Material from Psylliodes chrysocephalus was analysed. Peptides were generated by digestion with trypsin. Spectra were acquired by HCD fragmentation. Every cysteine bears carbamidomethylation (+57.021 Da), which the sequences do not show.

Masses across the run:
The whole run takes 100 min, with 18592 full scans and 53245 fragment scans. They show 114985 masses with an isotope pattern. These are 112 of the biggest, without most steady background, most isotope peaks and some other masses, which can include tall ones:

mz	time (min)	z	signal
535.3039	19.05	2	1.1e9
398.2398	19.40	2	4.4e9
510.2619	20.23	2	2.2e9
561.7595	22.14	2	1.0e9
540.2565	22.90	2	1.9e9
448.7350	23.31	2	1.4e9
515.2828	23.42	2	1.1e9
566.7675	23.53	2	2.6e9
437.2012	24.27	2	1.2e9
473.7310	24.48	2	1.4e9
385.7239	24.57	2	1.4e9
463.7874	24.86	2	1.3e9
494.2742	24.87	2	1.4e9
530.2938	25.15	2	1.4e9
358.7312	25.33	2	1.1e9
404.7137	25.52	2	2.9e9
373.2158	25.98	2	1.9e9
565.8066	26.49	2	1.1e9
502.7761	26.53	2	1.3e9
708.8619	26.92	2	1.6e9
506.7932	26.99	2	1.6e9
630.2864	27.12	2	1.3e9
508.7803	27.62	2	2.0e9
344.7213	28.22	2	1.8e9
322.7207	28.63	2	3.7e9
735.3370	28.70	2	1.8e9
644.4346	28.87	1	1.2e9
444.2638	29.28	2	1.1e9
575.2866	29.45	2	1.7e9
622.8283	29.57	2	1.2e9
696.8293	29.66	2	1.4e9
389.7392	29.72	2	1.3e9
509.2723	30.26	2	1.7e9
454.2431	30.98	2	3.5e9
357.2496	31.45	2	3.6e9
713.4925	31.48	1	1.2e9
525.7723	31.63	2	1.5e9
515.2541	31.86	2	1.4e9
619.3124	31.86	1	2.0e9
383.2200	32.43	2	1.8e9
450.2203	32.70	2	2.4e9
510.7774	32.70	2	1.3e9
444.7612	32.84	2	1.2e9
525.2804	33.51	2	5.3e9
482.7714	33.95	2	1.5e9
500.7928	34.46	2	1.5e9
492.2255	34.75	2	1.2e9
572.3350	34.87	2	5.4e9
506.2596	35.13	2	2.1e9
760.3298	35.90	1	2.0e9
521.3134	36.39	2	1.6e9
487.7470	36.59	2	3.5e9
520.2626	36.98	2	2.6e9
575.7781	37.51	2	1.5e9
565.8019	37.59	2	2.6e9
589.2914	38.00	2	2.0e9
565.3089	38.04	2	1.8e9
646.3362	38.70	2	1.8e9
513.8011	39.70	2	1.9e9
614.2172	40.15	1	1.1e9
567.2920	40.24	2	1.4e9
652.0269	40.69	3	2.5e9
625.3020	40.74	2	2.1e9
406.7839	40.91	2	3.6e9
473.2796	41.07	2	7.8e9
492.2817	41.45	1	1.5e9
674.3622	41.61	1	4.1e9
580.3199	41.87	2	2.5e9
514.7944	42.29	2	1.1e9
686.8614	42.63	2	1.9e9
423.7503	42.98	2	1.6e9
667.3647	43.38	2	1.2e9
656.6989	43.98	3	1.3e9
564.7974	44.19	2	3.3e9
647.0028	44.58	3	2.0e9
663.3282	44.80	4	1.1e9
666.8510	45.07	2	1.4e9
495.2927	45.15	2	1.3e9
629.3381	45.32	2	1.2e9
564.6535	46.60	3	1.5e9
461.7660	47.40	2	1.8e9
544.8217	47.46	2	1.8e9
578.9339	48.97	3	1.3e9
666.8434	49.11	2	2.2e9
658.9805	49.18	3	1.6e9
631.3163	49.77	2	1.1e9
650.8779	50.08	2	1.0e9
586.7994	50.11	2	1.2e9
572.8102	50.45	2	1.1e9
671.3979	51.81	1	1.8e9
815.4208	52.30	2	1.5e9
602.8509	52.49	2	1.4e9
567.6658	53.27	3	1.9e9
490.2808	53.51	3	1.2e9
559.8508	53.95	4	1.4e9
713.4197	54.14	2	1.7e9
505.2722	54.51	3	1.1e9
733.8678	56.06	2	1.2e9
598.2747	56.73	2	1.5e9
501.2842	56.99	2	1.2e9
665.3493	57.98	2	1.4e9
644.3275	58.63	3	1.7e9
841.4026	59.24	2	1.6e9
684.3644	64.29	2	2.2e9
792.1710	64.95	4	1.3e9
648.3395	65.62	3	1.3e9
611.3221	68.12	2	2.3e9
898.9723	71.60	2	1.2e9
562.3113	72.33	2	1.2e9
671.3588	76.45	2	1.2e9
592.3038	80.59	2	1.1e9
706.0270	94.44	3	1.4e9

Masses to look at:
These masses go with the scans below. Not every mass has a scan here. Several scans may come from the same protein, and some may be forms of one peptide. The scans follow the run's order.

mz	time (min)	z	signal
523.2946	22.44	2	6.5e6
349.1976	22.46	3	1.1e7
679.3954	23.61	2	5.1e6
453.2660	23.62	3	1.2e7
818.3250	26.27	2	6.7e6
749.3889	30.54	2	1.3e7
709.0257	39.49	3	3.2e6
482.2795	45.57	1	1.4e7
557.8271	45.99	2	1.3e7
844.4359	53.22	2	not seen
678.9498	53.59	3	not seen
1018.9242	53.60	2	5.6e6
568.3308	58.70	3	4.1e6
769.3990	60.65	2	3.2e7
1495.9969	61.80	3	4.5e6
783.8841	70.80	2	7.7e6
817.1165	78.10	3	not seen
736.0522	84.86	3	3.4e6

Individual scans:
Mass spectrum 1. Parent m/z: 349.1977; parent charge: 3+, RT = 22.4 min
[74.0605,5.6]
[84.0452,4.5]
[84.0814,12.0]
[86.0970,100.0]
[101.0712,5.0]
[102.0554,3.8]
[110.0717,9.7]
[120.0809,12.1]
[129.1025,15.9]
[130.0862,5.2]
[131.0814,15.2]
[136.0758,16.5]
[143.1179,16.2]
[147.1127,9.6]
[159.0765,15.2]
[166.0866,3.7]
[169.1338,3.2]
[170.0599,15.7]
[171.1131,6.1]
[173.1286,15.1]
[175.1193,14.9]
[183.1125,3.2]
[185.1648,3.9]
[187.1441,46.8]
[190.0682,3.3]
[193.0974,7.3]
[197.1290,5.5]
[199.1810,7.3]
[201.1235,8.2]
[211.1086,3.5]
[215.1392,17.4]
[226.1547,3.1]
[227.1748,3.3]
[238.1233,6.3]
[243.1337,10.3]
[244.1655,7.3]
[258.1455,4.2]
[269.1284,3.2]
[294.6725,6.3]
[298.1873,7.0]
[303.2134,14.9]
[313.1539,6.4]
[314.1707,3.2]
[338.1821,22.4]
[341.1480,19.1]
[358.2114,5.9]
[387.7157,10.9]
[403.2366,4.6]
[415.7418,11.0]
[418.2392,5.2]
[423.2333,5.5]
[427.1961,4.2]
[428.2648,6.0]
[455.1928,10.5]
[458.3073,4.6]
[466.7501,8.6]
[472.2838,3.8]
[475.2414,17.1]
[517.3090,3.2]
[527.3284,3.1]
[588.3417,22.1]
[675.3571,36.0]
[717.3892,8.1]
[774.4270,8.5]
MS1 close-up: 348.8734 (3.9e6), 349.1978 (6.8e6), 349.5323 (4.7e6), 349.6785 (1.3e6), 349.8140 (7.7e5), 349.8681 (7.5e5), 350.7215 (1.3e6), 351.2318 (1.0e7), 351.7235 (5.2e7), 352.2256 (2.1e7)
Identified fragments:
  175.1193 y1
  338.1821 y2
  475.2414 y3
  238.1233 y3(2+)
  675.3571 y5
  774.4270 y6
  387.7157 y6(2+)
  423.2333 y7(2+)
  466.7501 y8(2+)
  201.1235 b2
  183.1125 b2-H2O
  173.1286 a2
  244.1655 a3
  131.0814 int(SA-CO)
  143.1179 int(AV-CO)
  159.0765 int(SA)
  171.1131 int(AV)
  258.1455 int(SAV)
  86.0970 immonium L/I
  110.0717 immonium H
  136.0758 immonium Y
Interpretation: LSAVSIHYR (confidence 99%)
Source protein: Uncharacterized protein (PSYICH_LOCUS7345, A0A9P0CR80)
Apparently also in the isolation window: TILEAVDKR [z=3] - b2 215.1392, y2 303.2134, y3 418.2392, y4 517.3090, y5 588.3417, y6 717.3892

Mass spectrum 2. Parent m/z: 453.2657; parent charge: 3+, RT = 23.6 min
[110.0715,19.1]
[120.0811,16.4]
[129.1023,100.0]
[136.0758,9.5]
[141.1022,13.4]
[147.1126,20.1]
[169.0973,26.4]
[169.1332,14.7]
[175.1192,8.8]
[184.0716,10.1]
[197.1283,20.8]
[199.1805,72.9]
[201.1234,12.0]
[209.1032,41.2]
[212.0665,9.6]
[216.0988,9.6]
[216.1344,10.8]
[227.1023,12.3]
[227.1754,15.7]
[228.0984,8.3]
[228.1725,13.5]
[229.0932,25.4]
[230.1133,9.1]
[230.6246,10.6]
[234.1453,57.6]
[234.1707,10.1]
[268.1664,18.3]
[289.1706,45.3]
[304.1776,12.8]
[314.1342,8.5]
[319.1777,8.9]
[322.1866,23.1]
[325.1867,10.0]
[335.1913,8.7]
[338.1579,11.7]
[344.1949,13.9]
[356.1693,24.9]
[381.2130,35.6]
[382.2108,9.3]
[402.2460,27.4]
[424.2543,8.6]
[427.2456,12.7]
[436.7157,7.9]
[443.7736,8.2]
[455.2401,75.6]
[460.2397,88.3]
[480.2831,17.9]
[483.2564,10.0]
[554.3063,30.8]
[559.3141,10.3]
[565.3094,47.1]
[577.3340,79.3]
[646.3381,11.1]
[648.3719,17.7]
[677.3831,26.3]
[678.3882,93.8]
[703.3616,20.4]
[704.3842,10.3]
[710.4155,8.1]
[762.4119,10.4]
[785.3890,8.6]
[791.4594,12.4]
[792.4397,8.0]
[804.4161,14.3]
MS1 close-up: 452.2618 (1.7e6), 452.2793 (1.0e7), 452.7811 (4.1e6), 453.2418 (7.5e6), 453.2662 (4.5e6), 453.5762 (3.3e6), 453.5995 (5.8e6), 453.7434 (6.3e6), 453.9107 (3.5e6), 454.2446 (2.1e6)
Identified fragments:
  147.1126 y1
  234.1453 y2
  381.2130 y3
  480.2831 y4
  577.3340 y5
  289.1706 y5(2+)
  648.3719 y6
  762.4119 y7
  228.1725 b2
  710.4155 b7
  129.1023 y1-H2O
  216.1344 y2-H2O
  554.3063 b11-NH3(2+)
  268.1664 int(PAV)
  344.1949 int(PVF)
  382.2108 int(NAPV)
  483.2564 int(PAVTN)
  120.0811 immonium F
Interpretation: VKPAVTNAPVFSK (confidence 99%)
Source protein: Isopentenyl diphosphate synthase (ids2, A0A140AZ57)

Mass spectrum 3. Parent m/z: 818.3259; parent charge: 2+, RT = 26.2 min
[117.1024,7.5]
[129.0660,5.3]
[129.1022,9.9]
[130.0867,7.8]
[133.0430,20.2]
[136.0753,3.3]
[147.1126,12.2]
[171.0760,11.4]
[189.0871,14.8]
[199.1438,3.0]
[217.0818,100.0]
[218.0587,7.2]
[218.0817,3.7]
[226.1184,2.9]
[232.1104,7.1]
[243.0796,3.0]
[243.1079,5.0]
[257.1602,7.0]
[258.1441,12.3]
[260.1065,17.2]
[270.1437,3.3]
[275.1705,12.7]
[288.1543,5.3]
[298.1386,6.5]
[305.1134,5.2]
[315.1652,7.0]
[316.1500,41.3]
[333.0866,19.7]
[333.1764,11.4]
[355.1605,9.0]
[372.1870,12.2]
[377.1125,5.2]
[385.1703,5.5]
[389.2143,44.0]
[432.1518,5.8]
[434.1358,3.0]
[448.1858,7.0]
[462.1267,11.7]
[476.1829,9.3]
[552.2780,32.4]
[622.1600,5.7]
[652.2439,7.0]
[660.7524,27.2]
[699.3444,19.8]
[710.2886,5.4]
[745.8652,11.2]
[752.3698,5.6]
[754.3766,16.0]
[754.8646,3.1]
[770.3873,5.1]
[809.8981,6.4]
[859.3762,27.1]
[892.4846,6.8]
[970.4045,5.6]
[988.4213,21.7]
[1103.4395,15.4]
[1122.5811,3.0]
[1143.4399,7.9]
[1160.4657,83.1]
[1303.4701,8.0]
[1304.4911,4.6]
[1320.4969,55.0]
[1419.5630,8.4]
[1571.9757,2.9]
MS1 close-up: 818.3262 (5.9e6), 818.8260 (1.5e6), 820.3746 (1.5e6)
Identified fragments:
  147.1126 y1
  275.1705 y2
  389.2143 y3
  552.2780 y4
  699.3444 y5
  859.3762 y6
  988.4213 y7
  1103.4395 y8
  1160.4657 y9
  1320.4969 y10
  660.7524 y10(2+)
  1419.5630 y11
  710.2886 y11(2+)
  217.0818 b2
  316.1500 b3
  476.1829 b4
  129.1022 y1-H2O
  130.0867 y1-NH3
  257.1602 y2-H2O
  258.1441 y2-NH3
  372.1870 y3-NH3
  970.4045 y7-H2O
  1143.4399 y9-NH3
  1303.4701 y10-NH3
  652.2439 y10-NH3(2+)
  298.1386 b3-H2O
  189.0871 a2
  288.1543 a3
  448.1858 a4
  218.0587 int(CG)
  232.1104 int(VC-CO)
  243.1079 int(NQ)
  260.1065 int(VC)
  333.0866 int(CGD)
  432.1518 int(DVCG)
  462.1267 int(CGDE)
  133.0430 immonium C(cam)
  136.0753 immonium Y
Interpretation: TDVCGDECFYNQK (confidence 99%)
Source protein: Uncharacterized protein (PSYICH_LOCUS7345, A0A9P0CR80)

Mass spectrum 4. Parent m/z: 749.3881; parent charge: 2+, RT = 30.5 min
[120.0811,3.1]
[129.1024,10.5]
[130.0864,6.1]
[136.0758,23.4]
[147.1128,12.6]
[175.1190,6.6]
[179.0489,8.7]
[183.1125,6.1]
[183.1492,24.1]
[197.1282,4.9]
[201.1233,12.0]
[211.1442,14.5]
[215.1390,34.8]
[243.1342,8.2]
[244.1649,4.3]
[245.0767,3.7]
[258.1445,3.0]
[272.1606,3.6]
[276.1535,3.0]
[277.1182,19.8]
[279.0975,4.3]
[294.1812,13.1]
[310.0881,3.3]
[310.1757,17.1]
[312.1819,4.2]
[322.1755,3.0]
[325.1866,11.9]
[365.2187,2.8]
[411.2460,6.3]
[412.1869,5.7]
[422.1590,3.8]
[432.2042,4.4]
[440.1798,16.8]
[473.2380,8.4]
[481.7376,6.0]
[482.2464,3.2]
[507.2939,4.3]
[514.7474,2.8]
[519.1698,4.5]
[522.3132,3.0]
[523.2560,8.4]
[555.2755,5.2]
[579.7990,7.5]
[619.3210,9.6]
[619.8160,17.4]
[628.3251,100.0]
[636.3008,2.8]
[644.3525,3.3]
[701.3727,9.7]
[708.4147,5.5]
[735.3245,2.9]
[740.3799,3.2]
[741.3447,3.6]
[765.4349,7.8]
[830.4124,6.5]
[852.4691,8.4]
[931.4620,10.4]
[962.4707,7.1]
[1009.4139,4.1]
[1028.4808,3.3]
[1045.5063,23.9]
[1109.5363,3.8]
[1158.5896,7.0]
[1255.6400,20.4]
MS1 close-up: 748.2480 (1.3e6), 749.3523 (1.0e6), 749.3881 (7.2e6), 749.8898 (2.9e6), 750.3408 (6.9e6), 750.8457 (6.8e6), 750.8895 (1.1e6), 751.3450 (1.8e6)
Identified fragments:
  147.1128 y1
  294.1812 y2
  507.2939 y4
  644.3525 y5
  701.3727 y6
  830.4124 y7
  931.4620 y8
  1045.5063 y9
  523.2560 y9(2+)
  1158.5896 y10
  579.7990 y10(2+)
  1255.6400 y11
  628.3251 y11(2+)
  243.1342 b2
  129.1024 y1-H2O
  130.0864 y1-NH3
  1028.4808 y9-NH3
  514.7474 y9-NH3(2+)
  619.3210 y11-H2O(2+)
  619.8160 y11-NH3(2+)
  322.1755 b3-H2O
  215.1390 a2
  740.3799 precursor-H2O(2+)
  183.1492 int(IP-CO)
  211.1442 int(IP)
  325.1866 int(PLN)
  555.2755 int(PLNTE)
  120.0811 immonium F
Interpretation: EIPLNTEGHNVFK (confidence 99%)
Source protein: Uncharacterized protein (PSYICH_LOCUS7345, A0A9P0CR80)

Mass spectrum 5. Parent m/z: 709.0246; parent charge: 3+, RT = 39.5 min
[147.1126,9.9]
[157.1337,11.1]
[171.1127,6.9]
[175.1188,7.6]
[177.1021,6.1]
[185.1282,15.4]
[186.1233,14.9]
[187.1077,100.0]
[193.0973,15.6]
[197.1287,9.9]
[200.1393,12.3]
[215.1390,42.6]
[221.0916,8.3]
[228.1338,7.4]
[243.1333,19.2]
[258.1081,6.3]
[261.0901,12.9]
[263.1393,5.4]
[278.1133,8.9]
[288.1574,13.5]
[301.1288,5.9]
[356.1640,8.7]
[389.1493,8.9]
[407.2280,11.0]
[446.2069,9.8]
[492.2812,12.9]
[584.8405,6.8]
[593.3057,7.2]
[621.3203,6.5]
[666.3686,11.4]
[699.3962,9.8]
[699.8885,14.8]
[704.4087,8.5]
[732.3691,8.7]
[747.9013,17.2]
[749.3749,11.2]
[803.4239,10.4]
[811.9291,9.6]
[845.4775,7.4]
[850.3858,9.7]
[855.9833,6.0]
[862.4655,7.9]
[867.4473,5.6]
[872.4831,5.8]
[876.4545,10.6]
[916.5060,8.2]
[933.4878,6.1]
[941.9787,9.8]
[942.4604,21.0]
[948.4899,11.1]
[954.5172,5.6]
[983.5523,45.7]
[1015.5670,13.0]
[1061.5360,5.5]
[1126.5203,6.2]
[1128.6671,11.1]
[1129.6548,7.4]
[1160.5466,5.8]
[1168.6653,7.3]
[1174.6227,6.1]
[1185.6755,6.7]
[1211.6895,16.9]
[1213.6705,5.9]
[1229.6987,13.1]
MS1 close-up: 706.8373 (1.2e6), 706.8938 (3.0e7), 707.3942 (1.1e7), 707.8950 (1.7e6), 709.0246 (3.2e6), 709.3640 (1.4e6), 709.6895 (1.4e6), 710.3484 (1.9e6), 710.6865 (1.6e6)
Identified fragments:
  147.1126 y1
  983.5523 y10
  492.2812 y10(2+)
  1168.6653 y12
  584.8405 y12(2+)
  666.3686 y13(2+)
  747.9013 y14(2+)
  811.9291 y15(2+)
  876.4545 y16(2+)
  941.9787 y17(2+)
  243.1333 b2
  803.4239 y15-NH3(2+)
  867.4473 y16-H2O(2+)
  356.1640 b3-H2O
  215.1390 a2
  258.1081 int(GEA)
  389.1493 int(MEQ)
Interpretation: EIMEQYYGKPGEAAVQAIK (confidence 90%)
Source protein: Isopentenyl diphosphate synthase (ids2, A0A140AZ57)

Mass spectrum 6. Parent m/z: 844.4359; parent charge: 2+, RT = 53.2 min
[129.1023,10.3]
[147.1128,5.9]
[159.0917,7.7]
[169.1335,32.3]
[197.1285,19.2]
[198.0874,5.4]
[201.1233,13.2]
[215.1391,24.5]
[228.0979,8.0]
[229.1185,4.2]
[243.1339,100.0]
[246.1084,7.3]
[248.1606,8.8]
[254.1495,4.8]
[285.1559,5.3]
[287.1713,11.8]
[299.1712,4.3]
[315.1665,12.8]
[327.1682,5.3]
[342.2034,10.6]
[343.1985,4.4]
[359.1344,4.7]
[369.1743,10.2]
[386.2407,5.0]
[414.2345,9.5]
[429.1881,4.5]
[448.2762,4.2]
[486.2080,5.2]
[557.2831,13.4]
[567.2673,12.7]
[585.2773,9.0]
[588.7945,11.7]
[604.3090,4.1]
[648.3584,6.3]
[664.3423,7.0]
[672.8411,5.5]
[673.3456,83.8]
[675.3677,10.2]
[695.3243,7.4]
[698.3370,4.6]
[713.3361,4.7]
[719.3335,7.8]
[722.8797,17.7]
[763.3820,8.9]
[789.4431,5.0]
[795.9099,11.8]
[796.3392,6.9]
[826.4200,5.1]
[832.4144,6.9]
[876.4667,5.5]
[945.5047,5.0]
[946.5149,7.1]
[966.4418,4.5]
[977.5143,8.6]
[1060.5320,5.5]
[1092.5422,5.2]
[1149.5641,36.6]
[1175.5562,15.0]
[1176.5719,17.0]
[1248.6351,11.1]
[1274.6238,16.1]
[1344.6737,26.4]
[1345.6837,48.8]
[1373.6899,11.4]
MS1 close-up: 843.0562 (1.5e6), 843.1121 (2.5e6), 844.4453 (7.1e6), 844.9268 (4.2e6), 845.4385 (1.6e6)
Identified fragments:
  604.3090 y5
  719.3335 y6
  832.4144 y7
  945.5047 y8
  1060.5320 y9
  1175.5562 y10
  1274.6238 y11
  1373.6899 y12
  315.1665 b4
  414.2345 b5
  198.0874 b3-H2O
  287.1713 a4
  386.2407 a5
Interpretation: ASGVVVDDLIDNSEVR (confidence 90%)
Source protein: Isopentenyl diphosphate synthase (ids2, A0A140AZ57)

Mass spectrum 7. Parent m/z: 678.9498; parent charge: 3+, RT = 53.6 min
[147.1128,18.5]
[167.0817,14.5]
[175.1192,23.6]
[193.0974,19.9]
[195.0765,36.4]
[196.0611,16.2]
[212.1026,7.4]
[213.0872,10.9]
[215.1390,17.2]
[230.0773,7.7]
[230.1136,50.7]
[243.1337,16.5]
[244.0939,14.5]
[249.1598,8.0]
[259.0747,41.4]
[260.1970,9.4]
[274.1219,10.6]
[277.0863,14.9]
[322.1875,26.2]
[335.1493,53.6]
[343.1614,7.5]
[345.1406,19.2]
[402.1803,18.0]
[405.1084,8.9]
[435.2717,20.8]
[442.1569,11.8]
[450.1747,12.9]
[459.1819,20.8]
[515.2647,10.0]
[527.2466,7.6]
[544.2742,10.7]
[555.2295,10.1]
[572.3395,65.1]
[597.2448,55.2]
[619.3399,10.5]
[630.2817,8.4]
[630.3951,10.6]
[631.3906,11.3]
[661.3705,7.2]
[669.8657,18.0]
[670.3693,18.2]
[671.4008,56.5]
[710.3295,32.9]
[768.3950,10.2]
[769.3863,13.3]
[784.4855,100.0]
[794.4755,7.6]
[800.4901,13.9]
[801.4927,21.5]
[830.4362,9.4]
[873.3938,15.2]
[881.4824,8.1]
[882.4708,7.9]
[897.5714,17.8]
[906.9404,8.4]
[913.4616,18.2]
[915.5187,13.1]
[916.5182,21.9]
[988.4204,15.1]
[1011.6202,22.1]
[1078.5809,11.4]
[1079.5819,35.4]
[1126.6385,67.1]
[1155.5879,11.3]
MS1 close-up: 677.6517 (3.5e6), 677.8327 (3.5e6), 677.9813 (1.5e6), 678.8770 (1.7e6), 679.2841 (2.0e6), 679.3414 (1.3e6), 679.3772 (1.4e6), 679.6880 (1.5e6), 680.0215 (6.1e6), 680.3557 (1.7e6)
Identified fragments:
  175.1192 y1
  335.1493 y2
  450.1747 y3
  597.2448 y4
  710.3295 y5
  873.3938 y6
  988.4204 y7
  274.1219 b2
  402.1803 b3
  515.2647 b4
Interpretation: ICQLDQCEDYIFDCR (confidence 99%)
Source protein: Uncharacterized protein (PSYICH_LOCUS7345, A0A9P0CR80)

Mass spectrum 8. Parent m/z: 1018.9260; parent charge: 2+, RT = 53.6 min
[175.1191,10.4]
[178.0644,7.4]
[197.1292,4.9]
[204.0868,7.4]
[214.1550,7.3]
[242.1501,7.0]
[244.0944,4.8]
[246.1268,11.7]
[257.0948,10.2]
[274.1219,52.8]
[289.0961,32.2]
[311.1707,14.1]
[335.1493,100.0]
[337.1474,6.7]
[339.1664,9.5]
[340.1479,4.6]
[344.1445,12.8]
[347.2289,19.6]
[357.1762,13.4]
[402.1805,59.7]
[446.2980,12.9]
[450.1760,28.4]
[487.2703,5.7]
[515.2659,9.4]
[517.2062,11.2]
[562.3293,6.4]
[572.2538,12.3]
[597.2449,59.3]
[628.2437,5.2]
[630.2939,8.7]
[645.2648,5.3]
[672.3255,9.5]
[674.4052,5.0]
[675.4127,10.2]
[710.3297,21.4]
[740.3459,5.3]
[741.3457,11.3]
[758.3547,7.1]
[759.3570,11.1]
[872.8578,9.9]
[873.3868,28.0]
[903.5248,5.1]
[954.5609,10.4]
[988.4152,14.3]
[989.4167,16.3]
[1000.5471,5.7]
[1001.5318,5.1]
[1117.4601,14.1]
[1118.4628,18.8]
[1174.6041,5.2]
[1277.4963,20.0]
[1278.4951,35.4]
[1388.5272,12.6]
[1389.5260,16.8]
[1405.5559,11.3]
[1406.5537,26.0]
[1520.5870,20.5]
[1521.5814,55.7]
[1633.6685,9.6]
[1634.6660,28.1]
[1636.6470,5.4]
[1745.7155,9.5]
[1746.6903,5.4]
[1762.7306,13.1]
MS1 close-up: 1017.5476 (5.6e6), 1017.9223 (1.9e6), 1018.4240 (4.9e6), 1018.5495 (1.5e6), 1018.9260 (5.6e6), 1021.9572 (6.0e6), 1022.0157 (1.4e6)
Identified fragments:
  175.1191 y1
  335.1493 y2
  450.1760 y3
  597.2449 y4
  710.3297 y5
  873.3868 y6
  988.4152 y7
  1117.4601 y8
  1277.4963 y9
  1405.5559 y10
  1520.5870 y11
  1633.6685 y12
  274.1219 b2
  402.1805 b3
  515.2659 b4
  630.2939 b5
  758.3547 b6
  1388.5272 y10-NH3
  872.8578 y13-NH3(2+)
  740.3459 b6-H2O
  246.1268 a2
  487.2703 a4
  214.1550 int(QL-CO)
  242.1501 int(QL)
  244.0944 int(DQ)
  289.0961 int(CQ)
  357.1762 int(QLD)
  517.2062 int(CQLD)
  741.3457 b6-H2O iso1
  759.3570 b6 iso1
  989.4167 y7 iso1
  1118.4628 y8 iso1
  1278.4951 y9 iso1
  1389.5260 y10-NH3 iso1
  1406.5537 y10 iso1
  1521.5814 y11 iso1
  1634.6660 y12 iso1
Interpretation: ICQLDQCEDYIFDCR via the M+2 peak (confidence 99%)
Source protein: Uncharacterized protein (PSYICH_LOCUS7345, A0A9P0CR80)

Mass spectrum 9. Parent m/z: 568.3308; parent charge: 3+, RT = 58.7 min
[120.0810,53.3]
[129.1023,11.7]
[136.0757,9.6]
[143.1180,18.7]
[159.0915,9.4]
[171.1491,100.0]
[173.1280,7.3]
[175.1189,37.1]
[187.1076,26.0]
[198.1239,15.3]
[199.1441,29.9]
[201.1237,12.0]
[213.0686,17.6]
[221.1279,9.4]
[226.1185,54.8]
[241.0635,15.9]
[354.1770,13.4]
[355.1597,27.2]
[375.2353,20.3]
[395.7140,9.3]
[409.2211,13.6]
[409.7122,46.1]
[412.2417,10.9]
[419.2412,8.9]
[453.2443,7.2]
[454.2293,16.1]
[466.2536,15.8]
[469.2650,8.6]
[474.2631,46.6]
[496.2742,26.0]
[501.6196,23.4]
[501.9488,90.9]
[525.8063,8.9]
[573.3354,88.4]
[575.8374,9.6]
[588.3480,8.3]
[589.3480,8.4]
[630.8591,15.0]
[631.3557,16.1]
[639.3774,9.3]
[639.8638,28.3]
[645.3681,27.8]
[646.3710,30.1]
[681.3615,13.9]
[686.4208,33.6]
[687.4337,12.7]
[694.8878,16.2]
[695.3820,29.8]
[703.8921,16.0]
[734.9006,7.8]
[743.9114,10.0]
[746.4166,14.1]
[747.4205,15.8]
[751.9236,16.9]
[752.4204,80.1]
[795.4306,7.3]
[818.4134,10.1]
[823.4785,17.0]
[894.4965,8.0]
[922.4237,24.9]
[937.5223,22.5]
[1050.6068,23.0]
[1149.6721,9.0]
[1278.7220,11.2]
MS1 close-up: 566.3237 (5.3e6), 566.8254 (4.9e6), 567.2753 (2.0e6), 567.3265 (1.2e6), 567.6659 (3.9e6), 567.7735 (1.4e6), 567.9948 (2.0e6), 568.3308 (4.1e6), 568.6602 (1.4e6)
Identified fragments: none made
Interpretation: none found

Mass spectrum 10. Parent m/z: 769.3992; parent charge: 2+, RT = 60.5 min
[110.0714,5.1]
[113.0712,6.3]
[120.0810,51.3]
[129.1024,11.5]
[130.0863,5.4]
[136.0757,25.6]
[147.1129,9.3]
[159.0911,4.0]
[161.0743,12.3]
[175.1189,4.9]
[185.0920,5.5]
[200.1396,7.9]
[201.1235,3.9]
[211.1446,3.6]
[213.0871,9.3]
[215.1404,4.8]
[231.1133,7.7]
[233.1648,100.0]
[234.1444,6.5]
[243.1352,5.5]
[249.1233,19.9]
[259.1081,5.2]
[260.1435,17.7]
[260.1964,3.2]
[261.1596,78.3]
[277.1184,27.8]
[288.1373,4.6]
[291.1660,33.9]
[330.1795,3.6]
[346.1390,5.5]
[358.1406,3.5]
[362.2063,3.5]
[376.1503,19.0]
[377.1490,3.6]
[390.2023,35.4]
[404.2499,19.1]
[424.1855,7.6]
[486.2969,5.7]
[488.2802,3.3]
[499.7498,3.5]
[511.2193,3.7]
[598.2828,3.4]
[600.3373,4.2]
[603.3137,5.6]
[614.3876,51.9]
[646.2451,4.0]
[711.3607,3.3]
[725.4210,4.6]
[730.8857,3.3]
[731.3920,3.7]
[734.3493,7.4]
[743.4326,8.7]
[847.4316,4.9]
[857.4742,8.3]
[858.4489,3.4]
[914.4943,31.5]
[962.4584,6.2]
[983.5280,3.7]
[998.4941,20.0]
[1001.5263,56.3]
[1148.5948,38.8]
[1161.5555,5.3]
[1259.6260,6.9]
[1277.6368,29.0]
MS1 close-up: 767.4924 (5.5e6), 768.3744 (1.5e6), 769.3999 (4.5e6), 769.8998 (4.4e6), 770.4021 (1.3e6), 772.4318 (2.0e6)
Identified fragments:
  147.1129 y1
  234.1444 y2
  291.1660 y3
  404.2499 y4
  614.3876 y6
  743.4326 y7
  857.4742 y8
  914.4943 y9
  1001.5263 y10
  1148.5948 y11
  1277.6368 y12
  261.1596 b2
  390.2023 b3
  129.1024 y1-H2O
  130.0863 y1-NH3
  725.4210 y7-H2O
  1259.6260 y12-H2O
  233.1648 a2
  362.2063 a3
  211.1446 int(PL)
  249.1233 int(FE-CO)
  259.1081 int(FE-H2O)
  277.1184 int(FE)
  424.1855 int(FEF)
  511.2193 int(FEFS)
  120.0810 immonium F
Interpretation: LFEFSGNEPLLGSK (confidence 99%)
Source protein: Uncharacterized protein (PSYICH_LOCUS7345, A0A9P0CR80)

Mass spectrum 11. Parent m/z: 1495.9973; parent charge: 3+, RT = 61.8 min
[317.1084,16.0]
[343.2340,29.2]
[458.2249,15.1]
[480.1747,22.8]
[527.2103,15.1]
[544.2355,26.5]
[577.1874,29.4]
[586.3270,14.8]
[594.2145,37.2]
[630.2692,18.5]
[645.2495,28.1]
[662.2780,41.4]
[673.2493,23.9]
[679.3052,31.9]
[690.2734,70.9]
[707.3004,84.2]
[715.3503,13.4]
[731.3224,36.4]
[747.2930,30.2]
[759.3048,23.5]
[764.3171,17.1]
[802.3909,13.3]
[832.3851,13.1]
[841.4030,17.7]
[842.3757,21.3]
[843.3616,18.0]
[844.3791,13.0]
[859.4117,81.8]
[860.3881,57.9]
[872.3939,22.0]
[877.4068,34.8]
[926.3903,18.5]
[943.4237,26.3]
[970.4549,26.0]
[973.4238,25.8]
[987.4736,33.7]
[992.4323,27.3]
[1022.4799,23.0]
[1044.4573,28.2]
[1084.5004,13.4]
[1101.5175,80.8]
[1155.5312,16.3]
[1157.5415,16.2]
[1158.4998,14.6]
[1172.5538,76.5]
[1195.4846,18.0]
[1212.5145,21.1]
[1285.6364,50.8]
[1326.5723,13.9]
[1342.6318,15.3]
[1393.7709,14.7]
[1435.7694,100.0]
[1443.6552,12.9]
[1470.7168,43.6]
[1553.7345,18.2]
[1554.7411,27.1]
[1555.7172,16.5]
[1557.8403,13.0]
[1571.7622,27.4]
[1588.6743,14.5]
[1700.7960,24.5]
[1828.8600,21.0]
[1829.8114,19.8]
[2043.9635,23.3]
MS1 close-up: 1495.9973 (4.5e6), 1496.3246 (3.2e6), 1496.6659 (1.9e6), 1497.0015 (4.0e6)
Identified fragments: none made
Interpretation: no confident match

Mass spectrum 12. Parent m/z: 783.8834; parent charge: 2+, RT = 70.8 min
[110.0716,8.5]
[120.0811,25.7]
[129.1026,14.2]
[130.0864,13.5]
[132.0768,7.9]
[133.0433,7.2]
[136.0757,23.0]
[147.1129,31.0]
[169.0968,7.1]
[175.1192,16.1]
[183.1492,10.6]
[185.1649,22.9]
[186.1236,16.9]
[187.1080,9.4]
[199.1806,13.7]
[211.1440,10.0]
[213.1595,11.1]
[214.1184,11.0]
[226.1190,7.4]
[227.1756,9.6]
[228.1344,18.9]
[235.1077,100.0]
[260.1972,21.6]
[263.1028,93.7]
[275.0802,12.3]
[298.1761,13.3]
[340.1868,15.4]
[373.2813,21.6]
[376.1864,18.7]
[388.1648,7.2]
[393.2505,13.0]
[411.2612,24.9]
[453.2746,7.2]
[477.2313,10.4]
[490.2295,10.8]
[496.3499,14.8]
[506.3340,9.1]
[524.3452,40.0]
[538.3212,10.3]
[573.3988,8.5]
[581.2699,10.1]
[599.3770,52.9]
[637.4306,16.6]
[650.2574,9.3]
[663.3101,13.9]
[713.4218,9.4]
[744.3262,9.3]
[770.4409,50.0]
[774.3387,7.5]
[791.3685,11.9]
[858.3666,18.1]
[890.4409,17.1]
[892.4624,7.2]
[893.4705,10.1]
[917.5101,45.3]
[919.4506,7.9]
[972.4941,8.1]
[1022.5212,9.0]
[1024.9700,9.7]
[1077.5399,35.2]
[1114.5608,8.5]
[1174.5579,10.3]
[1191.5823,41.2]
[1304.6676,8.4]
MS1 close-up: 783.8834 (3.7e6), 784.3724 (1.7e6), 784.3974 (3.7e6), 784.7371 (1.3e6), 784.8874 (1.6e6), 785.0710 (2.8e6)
Identified fragments:
  147.1129 y1
  260.1972 y2
  373.2813 y3
  599.3770 y5
  713.4218 y6
  770.4409 y7
  917.5101 y8
  1077.5399 y9
  1191.5823 y10
  1304.6676 y11
  263.1028 b2
  376.1864 b3
  490.2295 b4
  650.2574 b5
  129.1026 y1-H2O
  130.0864 y1-NH3
  1174.5579 y10-NH3
  235.1077 a2
  199.1806 int(LI-CO)
  227.1756 int(LI)
  228.1344 int(LN)
  275.0802 int(NC)
  340.1868 int(PEL)
  388.1648 int(LNC)
  453.2746 int(PELI)
  120.0811 immonium F
  133.0433 immonium C(cam)
Interpretation: DFLNCFGNPELIK (confidence 99%)
Source protein: Isopentenyl diphosphate synthase (ids2, A0A140AZ57)

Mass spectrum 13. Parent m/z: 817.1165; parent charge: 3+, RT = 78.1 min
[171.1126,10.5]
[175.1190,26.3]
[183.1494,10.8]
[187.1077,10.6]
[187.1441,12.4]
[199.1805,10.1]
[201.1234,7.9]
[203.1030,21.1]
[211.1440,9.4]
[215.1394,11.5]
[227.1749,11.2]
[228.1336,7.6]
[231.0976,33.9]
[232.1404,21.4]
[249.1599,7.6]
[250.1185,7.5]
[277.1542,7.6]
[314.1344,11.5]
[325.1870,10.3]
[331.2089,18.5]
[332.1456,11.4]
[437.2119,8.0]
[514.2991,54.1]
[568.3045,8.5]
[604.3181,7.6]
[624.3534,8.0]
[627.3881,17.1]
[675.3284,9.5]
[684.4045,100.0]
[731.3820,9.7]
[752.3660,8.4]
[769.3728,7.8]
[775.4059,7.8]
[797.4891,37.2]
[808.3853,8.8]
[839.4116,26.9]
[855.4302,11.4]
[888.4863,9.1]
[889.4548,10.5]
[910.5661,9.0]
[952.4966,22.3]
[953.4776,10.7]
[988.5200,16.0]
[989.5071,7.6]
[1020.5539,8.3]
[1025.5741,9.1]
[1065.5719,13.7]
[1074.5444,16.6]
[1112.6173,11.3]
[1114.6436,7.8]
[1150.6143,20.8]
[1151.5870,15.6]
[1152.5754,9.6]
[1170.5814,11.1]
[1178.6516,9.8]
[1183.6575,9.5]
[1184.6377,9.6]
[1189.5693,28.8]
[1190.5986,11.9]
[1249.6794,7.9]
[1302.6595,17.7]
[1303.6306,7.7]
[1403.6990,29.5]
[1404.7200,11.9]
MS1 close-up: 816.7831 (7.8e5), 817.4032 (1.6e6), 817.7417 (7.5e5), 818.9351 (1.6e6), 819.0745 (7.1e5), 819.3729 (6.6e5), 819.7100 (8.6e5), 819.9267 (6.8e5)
Identified fragments:
  175.1190 y1
  514.2991 y4
  627.3881 y5
  684.4045 y6
  797.4891 y7
  910.5661 y8
  1112.6173 y10
  1183.6575 y11
  889.4548 b9
  988.5200 b10
  1151.5870 b11
  769.3728 b15(2+)
  1404.7200 b14-H2O
  228.1336 int(GAV)
Interpretation: LKTEMGTGAVYLASDLLGLPLER via the M+2 peak (confidence 99%)
Source protein: N-acetyl-D-glucosamine kinase (PSYICH_LOCUS15009, A0A9P0D5T0)

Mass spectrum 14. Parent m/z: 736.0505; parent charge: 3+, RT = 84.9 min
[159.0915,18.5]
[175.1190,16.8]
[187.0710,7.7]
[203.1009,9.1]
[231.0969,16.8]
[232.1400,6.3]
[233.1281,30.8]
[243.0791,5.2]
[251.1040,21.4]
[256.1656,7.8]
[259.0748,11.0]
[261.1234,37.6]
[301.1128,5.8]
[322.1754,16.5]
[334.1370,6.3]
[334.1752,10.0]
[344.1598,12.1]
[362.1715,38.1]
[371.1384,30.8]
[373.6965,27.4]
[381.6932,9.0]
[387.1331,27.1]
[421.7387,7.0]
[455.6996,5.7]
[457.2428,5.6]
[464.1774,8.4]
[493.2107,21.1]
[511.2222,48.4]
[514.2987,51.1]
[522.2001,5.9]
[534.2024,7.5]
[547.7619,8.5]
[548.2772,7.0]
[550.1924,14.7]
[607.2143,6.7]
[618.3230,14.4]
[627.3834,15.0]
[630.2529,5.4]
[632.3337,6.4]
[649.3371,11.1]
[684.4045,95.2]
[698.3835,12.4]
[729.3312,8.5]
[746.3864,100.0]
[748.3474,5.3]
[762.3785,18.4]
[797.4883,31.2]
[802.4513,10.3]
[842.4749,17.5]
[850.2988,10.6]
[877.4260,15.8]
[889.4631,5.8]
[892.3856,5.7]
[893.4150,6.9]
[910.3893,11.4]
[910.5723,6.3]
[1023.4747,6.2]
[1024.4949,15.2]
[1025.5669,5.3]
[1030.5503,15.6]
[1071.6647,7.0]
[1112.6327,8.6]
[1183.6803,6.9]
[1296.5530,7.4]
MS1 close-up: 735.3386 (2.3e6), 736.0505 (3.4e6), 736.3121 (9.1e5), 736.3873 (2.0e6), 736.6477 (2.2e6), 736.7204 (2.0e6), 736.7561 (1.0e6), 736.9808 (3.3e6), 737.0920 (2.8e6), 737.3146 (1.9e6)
Identified fragments:
  175.1190 y1
  514.2987 y4
  627.3834 y5
  684.4045 y6
  797.4883 y7
  910.5723 y8
  1112.6327 y10
  231.0969 b2
  910.3893 b9
  1023.4747 b10
  630.2529 b7-H2O
  892.3856 b9-H2O
  203.1009 a2
  334.1752 int(AVY)
Interpretation: TEMGTGAVYLASDLLGLPLER (confidence 99%)
Source protein: N-acetyl-D-glucosamine kinase (PSYICH_LOCUS15009, A0A9P0D5T0)
Apparently also in the isolation window: AALLAVEILNGISTPIEITNR [z=3] - b3 256.1656, y5 632.3337, y7 842.4749, y9 1030.5503

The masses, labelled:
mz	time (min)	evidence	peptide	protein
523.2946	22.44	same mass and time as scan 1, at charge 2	LSAVSIHYR	Uncharacterized protein (A0A9P0CR80)
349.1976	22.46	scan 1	LSAVSIHYR	Uncharacterized protein (A0A9P0CR80)
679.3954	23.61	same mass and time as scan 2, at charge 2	VKPAVTNAPVFSK	ids2
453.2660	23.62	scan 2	VKPAVTNAPVFSK	ids2
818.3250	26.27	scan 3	TDVCGDECFYNQK	Uncharacterized protein (A0A9P0CR80)
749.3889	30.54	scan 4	EIPLNTEGHNVFK	Uncharacterized protein (A0A9P0CR80)
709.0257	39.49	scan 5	EIMEQYYGKPGEAAVQAIK	ids2
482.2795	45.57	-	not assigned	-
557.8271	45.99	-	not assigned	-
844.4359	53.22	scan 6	ASGVVVDDLIDNSEVR	ids2
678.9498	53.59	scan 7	ICQLDQCEDYIFDCR	Uncharacterized protein (A0A9P0CR80)
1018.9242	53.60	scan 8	ICQLDQCEDYIFDCR via the M+2 peak	Uncharacterized protein (A0A9P0CR80)
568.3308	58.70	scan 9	not assigned	-
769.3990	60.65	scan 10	LFEFSGNEPLLGSK	Uncharacterized protein (A0A9P0CR80)
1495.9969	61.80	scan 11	not assigned	-
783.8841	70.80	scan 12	DFLNCFGNPELIK	ids2
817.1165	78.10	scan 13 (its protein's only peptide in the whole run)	LKTEMGTGAVYLASDLLGLPLER via the M+2 peak	N-acetyl-D-glucosamine kinase (A0A9P0D5T0) (rests on one peptide)
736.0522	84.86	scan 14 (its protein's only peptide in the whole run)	TEMGTGAVYLASDLLGLPLER	N-acetyl-D-glucosamine kinase (A0A9P0D5T0) (rests on one peptide)

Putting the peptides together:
- Scans 1, 3, 4, 7, 8 and 10: 5 peptides of Uncharacterized protein (PSYICH_LOCUS7345, A0A9P0CR80). These scans cover residues 22-35, 50-62, 66-78, 80-88 and 97-111 of its 135 residues.
- Scans 2, 5, 6 and 12: 4 peptides of Isopentenyl diphosphate synthase (ids2, A0A140AZ57). These scans cover residues 80-92, 177-192, 324-336 and 364-382 of its 432 residues.
- Scans 13 and 14: 2 peptides of N-acetyl-D-glucosamine kinase (PSYICH_LOCUS15009, A0A9P0D5T0). These scans cover residues 302-324 of its 347 residues.